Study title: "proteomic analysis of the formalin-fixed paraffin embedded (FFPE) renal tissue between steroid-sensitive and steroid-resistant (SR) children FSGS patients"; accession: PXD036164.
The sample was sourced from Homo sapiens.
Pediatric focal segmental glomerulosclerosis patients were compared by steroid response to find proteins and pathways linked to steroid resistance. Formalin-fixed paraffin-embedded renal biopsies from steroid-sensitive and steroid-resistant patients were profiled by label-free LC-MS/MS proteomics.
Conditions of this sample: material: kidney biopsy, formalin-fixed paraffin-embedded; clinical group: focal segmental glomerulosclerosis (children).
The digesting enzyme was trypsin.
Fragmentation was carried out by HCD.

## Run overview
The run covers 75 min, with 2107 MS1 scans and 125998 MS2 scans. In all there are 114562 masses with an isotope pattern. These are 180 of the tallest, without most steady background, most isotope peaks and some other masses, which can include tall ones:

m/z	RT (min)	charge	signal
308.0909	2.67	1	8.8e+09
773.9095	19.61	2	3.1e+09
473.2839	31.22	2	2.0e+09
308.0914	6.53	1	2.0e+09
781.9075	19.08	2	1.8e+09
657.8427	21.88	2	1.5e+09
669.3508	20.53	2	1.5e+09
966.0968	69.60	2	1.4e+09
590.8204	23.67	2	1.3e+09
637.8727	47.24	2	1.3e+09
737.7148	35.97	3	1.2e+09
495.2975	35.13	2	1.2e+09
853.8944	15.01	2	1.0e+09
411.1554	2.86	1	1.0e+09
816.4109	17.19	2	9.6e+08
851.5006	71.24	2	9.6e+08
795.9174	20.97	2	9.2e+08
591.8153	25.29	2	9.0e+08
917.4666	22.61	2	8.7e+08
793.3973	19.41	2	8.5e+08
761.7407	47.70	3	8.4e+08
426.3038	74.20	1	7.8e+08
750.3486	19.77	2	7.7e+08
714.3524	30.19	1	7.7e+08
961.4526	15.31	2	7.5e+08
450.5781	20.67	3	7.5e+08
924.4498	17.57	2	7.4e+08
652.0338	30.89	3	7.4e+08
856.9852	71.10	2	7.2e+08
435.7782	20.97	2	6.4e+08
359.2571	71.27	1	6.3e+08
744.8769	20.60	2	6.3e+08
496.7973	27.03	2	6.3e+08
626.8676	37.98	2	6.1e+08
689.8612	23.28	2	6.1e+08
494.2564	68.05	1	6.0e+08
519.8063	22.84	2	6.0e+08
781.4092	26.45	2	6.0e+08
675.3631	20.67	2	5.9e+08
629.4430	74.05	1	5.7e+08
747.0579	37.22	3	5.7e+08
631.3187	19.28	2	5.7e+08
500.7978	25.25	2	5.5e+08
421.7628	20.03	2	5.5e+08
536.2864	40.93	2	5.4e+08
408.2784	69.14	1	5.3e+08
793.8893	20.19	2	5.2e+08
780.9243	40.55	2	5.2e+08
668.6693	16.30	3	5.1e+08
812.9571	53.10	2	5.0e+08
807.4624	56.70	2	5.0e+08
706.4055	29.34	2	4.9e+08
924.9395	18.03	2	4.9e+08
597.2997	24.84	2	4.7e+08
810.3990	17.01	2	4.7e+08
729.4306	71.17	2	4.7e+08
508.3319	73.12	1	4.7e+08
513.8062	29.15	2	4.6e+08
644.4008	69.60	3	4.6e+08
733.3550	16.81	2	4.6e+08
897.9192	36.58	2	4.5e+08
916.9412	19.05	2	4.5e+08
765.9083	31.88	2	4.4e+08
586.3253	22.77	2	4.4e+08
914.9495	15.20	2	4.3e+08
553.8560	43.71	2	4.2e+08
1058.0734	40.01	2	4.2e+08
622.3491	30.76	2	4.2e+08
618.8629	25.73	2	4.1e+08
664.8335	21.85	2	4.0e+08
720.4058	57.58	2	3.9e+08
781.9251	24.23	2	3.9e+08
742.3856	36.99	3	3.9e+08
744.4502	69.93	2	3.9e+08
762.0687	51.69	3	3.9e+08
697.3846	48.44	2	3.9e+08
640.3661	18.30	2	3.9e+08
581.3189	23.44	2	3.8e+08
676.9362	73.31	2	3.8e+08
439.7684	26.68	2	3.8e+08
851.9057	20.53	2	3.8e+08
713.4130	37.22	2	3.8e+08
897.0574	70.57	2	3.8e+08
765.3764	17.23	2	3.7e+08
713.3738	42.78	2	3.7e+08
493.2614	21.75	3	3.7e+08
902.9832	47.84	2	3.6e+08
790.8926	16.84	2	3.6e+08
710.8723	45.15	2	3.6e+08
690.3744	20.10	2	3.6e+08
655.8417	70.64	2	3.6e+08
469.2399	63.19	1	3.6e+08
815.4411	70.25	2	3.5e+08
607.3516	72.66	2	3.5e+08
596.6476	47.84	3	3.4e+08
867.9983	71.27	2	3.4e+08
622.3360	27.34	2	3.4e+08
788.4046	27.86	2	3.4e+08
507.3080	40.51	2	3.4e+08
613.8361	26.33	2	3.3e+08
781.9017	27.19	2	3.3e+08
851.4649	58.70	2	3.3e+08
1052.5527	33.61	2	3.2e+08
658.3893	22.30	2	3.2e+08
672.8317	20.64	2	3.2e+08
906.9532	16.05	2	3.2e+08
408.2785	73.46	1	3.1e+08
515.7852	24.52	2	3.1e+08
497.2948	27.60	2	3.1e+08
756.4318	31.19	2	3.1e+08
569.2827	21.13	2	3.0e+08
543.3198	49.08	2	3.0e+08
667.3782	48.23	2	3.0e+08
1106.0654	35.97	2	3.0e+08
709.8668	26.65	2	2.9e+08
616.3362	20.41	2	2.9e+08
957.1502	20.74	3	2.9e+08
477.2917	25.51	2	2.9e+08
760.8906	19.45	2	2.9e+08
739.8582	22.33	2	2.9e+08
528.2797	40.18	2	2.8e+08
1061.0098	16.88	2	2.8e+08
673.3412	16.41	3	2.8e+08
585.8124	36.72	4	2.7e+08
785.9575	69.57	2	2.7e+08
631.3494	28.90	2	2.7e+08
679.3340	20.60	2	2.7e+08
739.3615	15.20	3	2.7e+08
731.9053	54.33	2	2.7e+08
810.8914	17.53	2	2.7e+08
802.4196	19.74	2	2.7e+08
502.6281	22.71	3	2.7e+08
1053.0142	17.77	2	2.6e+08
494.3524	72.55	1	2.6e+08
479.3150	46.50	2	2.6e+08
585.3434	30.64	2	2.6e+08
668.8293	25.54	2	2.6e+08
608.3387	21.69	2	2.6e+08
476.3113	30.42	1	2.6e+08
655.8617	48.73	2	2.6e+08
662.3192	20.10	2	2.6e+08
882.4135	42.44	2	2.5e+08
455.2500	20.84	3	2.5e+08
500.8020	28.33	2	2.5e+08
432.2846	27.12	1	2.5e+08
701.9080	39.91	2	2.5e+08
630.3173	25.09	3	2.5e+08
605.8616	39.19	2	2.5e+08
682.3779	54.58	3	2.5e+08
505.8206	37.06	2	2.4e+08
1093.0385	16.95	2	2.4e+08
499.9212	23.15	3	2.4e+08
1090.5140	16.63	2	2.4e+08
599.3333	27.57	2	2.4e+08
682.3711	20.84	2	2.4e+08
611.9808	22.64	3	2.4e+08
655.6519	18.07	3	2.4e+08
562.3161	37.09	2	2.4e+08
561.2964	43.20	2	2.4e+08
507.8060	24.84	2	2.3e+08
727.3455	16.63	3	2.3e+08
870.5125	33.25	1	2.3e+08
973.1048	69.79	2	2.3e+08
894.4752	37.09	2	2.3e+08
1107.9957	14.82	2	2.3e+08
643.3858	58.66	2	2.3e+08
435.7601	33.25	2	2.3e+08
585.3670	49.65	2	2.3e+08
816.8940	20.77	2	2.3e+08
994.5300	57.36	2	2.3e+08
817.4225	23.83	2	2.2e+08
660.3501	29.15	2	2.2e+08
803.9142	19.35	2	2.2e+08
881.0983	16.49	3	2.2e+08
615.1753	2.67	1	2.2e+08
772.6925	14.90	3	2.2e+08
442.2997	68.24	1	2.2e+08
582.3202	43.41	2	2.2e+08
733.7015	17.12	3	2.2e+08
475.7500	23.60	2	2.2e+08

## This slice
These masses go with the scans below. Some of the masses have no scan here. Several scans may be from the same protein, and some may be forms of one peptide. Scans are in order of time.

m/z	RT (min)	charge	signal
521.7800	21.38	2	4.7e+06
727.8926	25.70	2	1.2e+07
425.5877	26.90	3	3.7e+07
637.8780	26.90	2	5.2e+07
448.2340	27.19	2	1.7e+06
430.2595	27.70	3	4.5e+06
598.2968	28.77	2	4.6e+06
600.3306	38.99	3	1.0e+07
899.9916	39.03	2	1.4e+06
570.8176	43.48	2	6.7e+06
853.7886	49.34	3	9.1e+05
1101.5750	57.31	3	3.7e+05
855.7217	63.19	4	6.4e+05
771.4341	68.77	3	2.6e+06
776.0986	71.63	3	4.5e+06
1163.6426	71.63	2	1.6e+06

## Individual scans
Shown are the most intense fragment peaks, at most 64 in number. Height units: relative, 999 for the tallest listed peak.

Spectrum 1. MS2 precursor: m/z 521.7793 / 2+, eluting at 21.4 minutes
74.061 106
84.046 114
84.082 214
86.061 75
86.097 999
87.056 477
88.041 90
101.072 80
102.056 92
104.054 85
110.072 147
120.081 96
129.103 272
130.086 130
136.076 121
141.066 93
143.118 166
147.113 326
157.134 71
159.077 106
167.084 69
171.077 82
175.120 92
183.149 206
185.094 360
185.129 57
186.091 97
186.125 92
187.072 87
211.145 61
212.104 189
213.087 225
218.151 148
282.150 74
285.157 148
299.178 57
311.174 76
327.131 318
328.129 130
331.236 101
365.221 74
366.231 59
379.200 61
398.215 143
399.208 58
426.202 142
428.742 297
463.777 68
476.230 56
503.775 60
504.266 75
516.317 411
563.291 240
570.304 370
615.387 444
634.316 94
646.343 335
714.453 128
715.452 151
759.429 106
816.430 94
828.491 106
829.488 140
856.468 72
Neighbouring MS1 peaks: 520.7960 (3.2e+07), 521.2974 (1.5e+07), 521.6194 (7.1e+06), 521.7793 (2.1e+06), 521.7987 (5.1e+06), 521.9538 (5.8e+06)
Peak annotations: 147.113 y1, 476.230 y4, 646.343 y6, 759.429 y7, 856.468 y8, 428.742 y8++, 187.072 b2, 129.103 y1-H2O, 130.086 y1-NH3, 379.200 b4-H2O, 159.077 a2, 84.046 imm. E-H2O, 84.082 imm. K-NH3, 86.097 imm. L/I, 88.041 imm. D, 102.056 imm. E
What it could be:
1. ADPLGLEAEK (prob. 0.98)
Source protein: Cytosolic 10-formyltetrahydrofolate dehydrogenase (ALDH1L1, O75891)
Probably co-isolated: DPNVVGQLAK/2 at m/z 520.80, with 213.087 b2, 218.151 y2, 327.131 b3, 331.236 y3, 426.202 b4, 516.317 y5, 615.387 y6, 714.453 y7, 828.491 y8

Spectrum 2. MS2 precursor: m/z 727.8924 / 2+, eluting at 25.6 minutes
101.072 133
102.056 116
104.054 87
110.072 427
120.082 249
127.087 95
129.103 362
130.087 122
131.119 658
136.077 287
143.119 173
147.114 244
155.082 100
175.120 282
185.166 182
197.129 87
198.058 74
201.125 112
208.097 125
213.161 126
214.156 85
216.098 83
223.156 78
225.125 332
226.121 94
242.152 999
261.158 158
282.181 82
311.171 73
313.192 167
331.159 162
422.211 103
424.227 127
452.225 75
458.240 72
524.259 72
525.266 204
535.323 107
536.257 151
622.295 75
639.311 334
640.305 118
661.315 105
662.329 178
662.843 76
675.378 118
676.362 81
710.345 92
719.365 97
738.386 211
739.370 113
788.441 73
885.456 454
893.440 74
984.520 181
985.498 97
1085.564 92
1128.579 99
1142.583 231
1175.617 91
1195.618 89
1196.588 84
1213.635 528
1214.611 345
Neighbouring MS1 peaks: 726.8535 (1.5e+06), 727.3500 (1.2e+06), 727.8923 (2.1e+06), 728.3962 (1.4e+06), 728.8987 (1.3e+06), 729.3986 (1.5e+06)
Peak annotations: 147.114 y1, 261.158 y2, 424.227 y3, 525.266 y4, 639.311 y5, 738.386 y6, 885.456 y7, 984.520 y8, 1085.564 y9, 1142.583 y10, 1213.635 y11, 242.152 b2, 313.192 b3, 129.103 y1-H2O, 130.087 y1-NH3, 622.295 y5-NH3, 1195.618 y11-H2O, 1196.588 y11-NH3, 662.329 y12-H2O++, 662.843 y12-NH3++, 225.125 b2-NH3, 214.156 a2, 719.365 prec-NH3++, 201.125 internal TV, 216.098 internal NT, 101.072 imm. Q, 120.082 imm. F, 136.077 imm. Y
What it could be:
1. LQAGTVFVNTYNK (prob. 0.99)
Source protein: Cytosolic 10-formyltetrahydrofolate dehydrogenase (ALDH1L1, O75891)

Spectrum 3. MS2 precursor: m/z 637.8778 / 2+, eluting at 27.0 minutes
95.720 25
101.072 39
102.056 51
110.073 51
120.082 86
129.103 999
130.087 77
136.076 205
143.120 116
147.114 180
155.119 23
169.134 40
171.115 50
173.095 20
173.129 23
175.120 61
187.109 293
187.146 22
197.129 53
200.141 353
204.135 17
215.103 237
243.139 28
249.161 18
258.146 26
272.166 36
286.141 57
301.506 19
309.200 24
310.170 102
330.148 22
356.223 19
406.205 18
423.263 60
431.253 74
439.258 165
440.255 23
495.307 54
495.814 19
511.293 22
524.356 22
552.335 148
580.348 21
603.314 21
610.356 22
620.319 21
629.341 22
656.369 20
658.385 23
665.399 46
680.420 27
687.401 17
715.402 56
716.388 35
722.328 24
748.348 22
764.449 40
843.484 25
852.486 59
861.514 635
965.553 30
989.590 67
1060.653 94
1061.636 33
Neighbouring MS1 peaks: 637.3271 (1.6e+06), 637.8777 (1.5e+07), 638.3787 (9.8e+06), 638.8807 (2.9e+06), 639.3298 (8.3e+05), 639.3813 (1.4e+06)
Peak annotations: 147.114 y1, 423.263 y3, 665.399 y5, 764.449 y6, 861.514 y7, 431.253 y7++, 989.590 y8, 495.307 y8++, 1060.653 y9, 580.348 y10++, 215.103 b2, 286.141 b3, 511.293 b5, 610.356 b6, 852.486 b8, 965.553 b9, 129.103 y1-H2O, 130.087 y1-NH3, 843.484 y7-H2O, 187.109 a2, 258.146 a3, 143.120 internal VA-CO, 169.134 internal PV-CO, 171.115 internal VA, 197.129 internal PV, 200.141 internal AK, 439.258 internal PVIE, 715.402 internal PVIELY, 102.056 imm. E, 136.076 imm. Y
What it could be:
1. DVAKPVIELYK (prob. 0.99)
Source protein: Adenylate kinase 4, mitochondrial (AK4, P27144)

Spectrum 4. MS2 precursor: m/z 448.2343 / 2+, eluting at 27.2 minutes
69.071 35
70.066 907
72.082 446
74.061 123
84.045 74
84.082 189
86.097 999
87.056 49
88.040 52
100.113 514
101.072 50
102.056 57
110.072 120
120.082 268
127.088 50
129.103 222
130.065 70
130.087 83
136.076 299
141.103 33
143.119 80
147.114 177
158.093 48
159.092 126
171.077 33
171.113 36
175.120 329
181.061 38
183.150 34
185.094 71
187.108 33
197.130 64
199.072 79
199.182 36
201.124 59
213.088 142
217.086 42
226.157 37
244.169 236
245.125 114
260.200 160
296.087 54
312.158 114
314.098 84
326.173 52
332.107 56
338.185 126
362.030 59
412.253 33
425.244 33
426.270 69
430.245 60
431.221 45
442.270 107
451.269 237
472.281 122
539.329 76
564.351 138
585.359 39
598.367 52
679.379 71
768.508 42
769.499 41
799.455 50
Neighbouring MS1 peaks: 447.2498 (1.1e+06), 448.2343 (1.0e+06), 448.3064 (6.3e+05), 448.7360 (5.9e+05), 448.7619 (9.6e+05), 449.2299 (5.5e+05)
Peak annotations: no ion series assigned
What it could be: none found

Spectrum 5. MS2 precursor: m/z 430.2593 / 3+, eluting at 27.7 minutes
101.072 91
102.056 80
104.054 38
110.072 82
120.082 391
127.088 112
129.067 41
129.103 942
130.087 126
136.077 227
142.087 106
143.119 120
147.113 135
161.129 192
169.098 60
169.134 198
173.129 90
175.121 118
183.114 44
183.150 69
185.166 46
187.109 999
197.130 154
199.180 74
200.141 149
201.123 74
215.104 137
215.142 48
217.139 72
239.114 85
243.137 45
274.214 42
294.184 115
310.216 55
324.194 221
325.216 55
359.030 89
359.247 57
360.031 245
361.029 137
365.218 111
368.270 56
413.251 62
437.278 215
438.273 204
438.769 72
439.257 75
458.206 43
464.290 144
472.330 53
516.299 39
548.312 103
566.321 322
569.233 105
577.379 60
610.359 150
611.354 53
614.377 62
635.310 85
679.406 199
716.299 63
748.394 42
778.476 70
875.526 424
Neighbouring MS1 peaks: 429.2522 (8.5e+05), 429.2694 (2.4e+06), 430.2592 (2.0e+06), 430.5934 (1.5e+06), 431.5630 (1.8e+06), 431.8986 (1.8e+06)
Peak annotations: no ion series assigned
What it could be: no peptide assigned

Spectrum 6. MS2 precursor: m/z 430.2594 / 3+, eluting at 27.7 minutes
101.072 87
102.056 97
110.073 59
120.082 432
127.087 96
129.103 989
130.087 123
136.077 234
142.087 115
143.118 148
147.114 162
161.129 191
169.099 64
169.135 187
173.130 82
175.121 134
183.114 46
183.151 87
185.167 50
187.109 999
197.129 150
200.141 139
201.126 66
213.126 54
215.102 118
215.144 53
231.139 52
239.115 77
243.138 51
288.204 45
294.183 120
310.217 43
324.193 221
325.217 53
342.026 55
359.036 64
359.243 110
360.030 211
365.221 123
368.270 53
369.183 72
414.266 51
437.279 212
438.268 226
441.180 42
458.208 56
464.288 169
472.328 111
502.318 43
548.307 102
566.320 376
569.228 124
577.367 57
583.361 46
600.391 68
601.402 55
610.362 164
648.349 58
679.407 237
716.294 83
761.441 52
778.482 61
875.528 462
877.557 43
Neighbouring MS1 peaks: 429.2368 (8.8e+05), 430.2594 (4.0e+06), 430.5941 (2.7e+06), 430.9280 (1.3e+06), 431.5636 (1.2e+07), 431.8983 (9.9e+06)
Peak annotations: no ion series assigned
What it could be: unidentified

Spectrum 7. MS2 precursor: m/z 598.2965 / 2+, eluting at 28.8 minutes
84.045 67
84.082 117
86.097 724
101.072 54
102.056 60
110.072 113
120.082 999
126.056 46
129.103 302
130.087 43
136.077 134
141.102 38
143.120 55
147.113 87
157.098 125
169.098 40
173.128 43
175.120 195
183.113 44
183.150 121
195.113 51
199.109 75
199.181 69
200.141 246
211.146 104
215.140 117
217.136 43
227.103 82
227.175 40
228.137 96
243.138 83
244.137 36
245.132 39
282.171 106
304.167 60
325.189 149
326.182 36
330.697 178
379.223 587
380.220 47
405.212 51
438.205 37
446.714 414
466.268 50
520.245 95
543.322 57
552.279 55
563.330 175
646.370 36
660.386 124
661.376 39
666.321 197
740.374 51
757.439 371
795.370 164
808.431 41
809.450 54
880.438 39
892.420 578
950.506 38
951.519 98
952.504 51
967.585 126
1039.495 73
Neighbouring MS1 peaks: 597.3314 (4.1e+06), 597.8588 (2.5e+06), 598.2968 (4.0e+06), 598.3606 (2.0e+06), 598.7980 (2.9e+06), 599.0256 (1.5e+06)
Peak annotations: 175.120 y1, 405.212 y3, 552.279 y4, 666.321 y5, 795.370 y6, 446.714 y7++, 1039.495 y8, 520.245 y8++, 157.098 b2, 304.167 b3, 892.420 b8, 438.205 y7-NH3++, 129.103 a2, 84.045 imm. E-H2O, 102.056 imm. E, 120.082 imm. F
What it could be:
1. GVFPENFTER (prob. 0.99)
Source protein: Myc box-dependent-interacting protein 1 (BIN1, O00499)
Probably co-isolated: NLPLPPPPPPR/2 at m/z 597.86, with 228.137 b2, 325.189 b3, 563.330 y5, 660.386 y6, 757.439 y7

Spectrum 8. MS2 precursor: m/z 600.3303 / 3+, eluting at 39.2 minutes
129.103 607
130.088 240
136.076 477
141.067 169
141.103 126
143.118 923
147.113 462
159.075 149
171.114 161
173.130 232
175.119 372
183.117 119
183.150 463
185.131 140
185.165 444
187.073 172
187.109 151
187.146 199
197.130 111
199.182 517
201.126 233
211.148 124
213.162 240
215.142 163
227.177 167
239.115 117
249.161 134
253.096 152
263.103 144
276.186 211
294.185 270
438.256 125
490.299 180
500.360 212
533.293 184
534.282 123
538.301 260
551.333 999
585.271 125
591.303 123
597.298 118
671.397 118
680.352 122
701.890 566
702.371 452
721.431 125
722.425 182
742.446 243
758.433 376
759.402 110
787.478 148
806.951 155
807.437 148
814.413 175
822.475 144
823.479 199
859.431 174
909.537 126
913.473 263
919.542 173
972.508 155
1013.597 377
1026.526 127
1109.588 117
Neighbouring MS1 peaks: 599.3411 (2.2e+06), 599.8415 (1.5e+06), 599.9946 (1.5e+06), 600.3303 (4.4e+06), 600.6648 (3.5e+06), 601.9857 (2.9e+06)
Peak annotations: 147.113 y1, 294.185 y2, 197.130 y3++, 490.299 y4, 701.890 y13++, 758.433 y14++, 806.951 y15++, 187.073 b2, 129.103 y1-H2O, 130.088 y1-NH3, 597.298 b12-NH3++, 159.075 a2
What it could be:
1. ADPLGLEAEK(me)DGVPVFK (prob. 0.20)
2. ADPLGLE(me)AEKDGVPVFK (prob. 0.05)
3. ADPLGLEAE(me)KDGVPVFK (prob. 0.05)
4. ADPLGLEAEKD(me)GVPVFK (prob. 0.05)
Localization is not certain.
Source protein: Cytosolic 10-formyltetrahydrofolate dehydrogenase (ALDH1L1, O75891), if the peptide is right

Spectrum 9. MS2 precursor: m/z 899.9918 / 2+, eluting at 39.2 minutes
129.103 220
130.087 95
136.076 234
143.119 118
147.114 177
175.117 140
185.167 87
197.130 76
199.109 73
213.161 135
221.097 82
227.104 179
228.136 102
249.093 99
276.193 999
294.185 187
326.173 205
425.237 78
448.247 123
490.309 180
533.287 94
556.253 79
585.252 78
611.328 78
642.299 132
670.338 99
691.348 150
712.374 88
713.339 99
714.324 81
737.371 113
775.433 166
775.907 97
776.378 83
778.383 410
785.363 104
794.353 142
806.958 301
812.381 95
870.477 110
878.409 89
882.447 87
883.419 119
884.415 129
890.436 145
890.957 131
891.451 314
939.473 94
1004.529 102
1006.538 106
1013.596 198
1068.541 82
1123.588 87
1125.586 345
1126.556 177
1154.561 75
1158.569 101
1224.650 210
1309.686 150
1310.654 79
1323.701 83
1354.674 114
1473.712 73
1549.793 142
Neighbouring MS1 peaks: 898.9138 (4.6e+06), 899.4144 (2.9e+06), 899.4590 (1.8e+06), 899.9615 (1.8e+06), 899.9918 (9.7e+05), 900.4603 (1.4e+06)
Peak annotations: no ion series assigned
What it could be: none found

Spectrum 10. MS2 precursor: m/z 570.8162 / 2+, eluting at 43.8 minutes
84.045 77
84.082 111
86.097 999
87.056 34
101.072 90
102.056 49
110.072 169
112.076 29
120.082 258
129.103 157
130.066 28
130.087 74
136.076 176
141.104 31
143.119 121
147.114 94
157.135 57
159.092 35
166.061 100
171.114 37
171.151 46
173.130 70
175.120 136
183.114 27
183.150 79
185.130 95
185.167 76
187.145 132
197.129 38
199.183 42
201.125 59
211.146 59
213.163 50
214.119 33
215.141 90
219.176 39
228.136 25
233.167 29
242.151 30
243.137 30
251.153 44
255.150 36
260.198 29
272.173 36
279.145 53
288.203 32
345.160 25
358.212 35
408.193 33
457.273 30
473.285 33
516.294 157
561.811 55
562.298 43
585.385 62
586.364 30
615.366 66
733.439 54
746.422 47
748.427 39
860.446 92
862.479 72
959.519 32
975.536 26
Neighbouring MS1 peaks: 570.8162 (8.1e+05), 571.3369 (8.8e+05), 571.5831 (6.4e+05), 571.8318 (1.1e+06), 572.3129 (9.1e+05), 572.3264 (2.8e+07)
Peak annotations: 175.120 y1, 288.203 y2, 473.285 y4, 586.364 y5, 733.439 y6, 862.479 y7, 166.061 b1, 279.145 b2, 408.193 b3, 251.153 a2, 561.811 prec-H2O++, 562.298 prec-NH3++, 143.119 internal LG-CO, 171.114 internal LG, 242.151 internal QL, 84.045 imm. E-H2O, 86.097 imm. L/I, 101.072 imm. Q, 102.056 imm. E, 110.072 imm. H, 120.082 imm. F
What it could be:
1. (fo)-HLEFLGQLR (prob. 0.75)
Source protein: Kinesin light chain 4 (KLC4, Q9NSK0) (or a close relative), if the peptide is right

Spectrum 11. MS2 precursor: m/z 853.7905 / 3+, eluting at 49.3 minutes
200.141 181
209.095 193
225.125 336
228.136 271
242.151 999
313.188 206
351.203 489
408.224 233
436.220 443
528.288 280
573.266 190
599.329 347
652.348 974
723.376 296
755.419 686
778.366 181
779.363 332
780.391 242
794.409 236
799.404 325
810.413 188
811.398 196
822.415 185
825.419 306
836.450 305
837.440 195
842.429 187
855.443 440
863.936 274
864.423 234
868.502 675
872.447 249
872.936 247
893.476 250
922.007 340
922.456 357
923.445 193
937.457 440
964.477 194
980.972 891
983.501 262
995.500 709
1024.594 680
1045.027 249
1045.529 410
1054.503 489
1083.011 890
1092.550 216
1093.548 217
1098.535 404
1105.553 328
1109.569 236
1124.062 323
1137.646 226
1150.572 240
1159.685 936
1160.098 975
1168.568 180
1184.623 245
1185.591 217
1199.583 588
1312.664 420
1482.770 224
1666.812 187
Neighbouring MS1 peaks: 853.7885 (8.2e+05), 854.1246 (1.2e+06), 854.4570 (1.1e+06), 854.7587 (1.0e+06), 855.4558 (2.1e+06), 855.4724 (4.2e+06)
Peak annotations: 351.203 y3, 408.224 y4, 652.348 y6, 723.376 y7, 794.409 y8, 893.476 y9, 1109.569 y11, 872.447 y16++, 995.500 y18++, 1045.027 y19++, 1124.062 y21++, 242.151 b2, 313.188 b3, 1666.812 b15, 1092.550 y11-NH3, 863.936 y16-NH3++, 1150.572 y22-H2O++, 225.125 b2-NH3, 825.419 b15-NH3++, 1045.529 y19++ iso1, 1093.548 y11-NH3 iso1
What it could be:
1. LQAGTVFVNTYNK(me)TDVAAPFGGFK (prob. 0.80)
Source protein: Cytosolic 10-formyltetrahydrofolate dehydrogenase (ALDH1L1, O75891), if the peptide is right

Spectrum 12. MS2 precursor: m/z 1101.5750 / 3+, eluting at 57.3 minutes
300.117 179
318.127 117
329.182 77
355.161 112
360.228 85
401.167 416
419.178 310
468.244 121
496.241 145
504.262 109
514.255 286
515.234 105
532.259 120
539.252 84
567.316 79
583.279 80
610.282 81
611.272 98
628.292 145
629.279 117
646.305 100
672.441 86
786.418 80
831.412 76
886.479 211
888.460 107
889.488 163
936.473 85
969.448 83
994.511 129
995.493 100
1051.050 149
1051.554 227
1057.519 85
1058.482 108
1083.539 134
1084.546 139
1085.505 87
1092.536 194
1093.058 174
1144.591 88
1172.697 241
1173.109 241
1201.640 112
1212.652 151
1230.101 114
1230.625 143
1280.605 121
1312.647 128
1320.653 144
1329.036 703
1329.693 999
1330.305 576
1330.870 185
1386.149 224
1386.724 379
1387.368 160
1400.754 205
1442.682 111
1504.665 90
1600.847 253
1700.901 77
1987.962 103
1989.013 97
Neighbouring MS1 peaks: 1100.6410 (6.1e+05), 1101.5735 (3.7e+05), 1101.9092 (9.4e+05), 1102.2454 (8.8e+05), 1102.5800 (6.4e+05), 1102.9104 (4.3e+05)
Peak annotations: 360.228 y4, 672.441 y7, 1400.754 y14, 994.511 y19++, 1051.050 y20++, 318.127 b3, 419.178 b4, 532.259 b5, 646.305 b6, 300.117 b3-H2O, 401.167 b4-H2O, 514.255 b5-H2O, 628.292 b6-H2O, 629.279 b6-NH3, 504.262 a5, 329.182 internal TIN, 1051.554 y20++ iso1
What it could be:
1. TSETINPTDGSVIC(cam)QVSLAQVTDVDK(me)AVAAAK (prob. 0.35)
Source protein: Cytosolic 10-formyltetrahydrofolate dehydrogenase (ALDH1L1, O75891), if the peptide is right

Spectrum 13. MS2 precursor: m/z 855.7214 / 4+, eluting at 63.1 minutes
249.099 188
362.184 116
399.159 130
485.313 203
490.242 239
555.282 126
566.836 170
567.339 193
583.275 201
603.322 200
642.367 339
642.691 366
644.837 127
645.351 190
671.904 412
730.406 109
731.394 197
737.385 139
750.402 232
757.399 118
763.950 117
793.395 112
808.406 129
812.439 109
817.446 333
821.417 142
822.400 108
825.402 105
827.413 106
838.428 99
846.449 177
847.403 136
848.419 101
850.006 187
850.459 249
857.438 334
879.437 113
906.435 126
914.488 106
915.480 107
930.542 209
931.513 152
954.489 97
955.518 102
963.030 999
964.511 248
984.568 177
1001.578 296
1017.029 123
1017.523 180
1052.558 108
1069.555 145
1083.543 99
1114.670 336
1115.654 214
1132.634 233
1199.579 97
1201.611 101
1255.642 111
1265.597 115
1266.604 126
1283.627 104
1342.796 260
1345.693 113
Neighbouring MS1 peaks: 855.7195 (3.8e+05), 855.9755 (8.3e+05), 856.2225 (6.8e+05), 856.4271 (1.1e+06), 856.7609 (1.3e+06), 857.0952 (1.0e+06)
Peak annotations: 566.836 y11++, 1342.796 y13, 671.904 y13++, 763.950 y15++, 963.030 y19++, 642.367 y19+++, 1283.627 b12, 485.313 y5-H2O, 1115.654 y11-NH3, 1132.634 y23-NH3++, 793.395 b7-H2O, 1265.597 b12-H2O, 1266.604 b12-NH3, 583.275 internal PEGDAL, 567.339 y11++ iso1
What it could be:
1. LTFFNSTLNTSGLVPEGDALPIPGAHR(me)PGVVTK (prob. 0.20)
2. LTFFNSTLNTSGLVPEGDALPIPGAHRPGVVTK(me) (prob. 0.20)
Localization is not certain.
Source protein: Cytosolic 10-formyltetrahydrofolate dehydrogenase (ALDH1L1, O75891), if the peptide is right

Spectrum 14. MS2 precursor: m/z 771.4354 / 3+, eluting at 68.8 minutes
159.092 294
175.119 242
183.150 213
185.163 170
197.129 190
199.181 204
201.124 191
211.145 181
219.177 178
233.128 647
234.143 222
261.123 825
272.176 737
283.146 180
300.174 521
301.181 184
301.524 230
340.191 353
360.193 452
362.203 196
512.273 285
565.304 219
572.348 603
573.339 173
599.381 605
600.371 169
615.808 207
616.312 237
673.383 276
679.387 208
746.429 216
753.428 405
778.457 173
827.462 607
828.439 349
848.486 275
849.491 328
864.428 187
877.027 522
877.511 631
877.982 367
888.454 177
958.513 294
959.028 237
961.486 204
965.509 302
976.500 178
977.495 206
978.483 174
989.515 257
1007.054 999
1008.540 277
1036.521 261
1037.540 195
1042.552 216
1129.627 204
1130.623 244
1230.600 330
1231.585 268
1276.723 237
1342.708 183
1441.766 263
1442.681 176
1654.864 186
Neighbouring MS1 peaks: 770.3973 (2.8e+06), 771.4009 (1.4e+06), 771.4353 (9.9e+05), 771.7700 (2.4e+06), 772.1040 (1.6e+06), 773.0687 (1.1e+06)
Peak annotations: 234.143 y2, 362.203 y3, 572.348 y5, 673.383 y6, 1276.723 y11, 827.462 y14++, 958.513 y16++, 1007.054 y17++, 300.174 b2, 272.176 a2, 360.193 internal PYV, 159.092 imm. W
What it could be:
1. IWPYVYTLFSNK(me)ITPIQSK (prob. 0.35)
Source protein: Adenylate kinase 4, mitochondrial (AK4, P27144), if the peptide is right

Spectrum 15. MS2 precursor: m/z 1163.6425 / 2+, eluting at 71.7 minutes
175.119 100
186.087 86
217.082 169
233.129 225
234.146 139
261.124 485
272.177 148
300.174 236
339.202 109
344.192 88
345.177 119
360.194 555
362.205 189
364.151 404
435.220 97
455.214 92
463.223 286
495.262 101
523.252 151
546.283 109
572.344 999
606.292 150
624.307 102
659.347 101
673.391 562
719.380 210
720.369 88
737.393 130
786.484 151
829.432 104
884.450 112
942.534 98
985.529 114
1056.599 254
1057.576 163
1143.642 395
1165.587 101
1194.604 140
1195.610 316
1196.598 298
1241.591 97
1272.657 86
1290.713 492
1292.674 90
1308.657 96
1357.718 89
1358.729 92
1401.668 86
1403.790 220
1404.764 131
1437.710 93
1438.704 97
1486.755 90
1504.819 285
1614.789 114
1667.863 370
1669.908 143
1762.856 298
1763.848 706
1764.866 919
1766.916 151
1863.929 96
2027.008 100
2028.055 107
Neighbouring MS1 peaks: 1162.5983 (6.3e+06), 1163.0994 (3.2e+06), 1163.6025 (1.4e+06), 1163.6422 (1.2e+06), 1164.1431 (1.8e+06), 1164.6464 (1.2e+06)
Peak annotations: 234.146 y2, 362.205 y3, 572.344 y5, 673.391 y6, 786.484 y7, 1056.599 y9, 1143.642 y10, 1290.713 y11, 1403.790 y12, 1504.819 y13, 300.174 b2, 659.347 b5, 344.192 y3-H2O, 345.177 y3-NH3, 272.177 a2, 339.202 internal PIQ, 360.194 internal PYV, 624.307 internal PYVYT, 737.393 internal PYVYTL
What it could be:
1. IWPYVYTLFSNK(fo)ITPIQSK (prob. 0.90)
Source protein: Adenylate kinase 4, mitochondrial (AK4, P27144)

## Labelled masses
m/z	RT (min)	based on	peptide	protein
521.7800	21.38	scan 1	ADPLGLEAEK	ALDH1L1
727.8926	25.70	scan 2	LQAGTVFVNTYNK	ALDH1L1
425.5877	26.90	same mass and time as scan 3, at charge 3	DVAKPVIELYK	AK4
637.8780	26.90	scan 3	DVAKPVIELYK	AK4
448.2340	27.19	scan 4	unknown	-
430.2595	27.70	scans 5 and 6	unknown	-
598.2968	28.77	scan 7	GVFPENFTER	BIN1
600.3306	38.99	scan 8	ADPLGLEAEK(me)DGVPVFK (only a guess)	ALDH1L1, if the peptide is right
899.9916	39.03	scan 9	unknown	-
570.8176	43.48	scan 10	(fo)-HLEFLGQLR (uncertain)	KLC4 (or a close relative), if the peptide is right
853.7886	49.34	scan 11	LQAGTVFVNTYNK(me)TDVAAPFGGFK (uncertain)	ALDH1L1, if the peptide is right
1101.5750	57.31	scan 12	TSETINPTDGSVIC(cam)QVSLAQVTDVDK(me)AVAAAK (only a guess)	ALDH1L1, if the peptide is right
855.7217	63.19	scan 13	LTFFNSTLNTSGLVPEGDALPIPGAHR(me)PGVVTK (only a guess)	ALDH1L1, if the peptide is right
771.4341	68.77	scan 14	IWPYVYTLFSNK(me)ITPIQSK (only a guess)	AK4, if the peptide is right
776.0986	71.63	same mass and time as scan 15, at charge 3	IWPYVYTLFSNK(fo)ITPIQSK	AK4
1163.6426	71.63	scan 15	IWPYVYTLFSNK(fo)ITPIQSK	AK4

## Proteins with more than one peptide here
- Scans 1 and 2: 2 peptides of Cytosolic 10-formyltetrahydrofolate dehydrogenase (ALDH1L1, O75891). These scans cover residues 39-48 and 853-865 of its 902 residues. Scans 8, 11, 12 and 13 may belong here too.
- Scans 3 and 15: 2 peptides of Adenylate kinase 4, mitochondrial (AK4, P27144). These scans cover residues 176-186 and 202-220 of its 223 residues. Scan 14 may belong here too.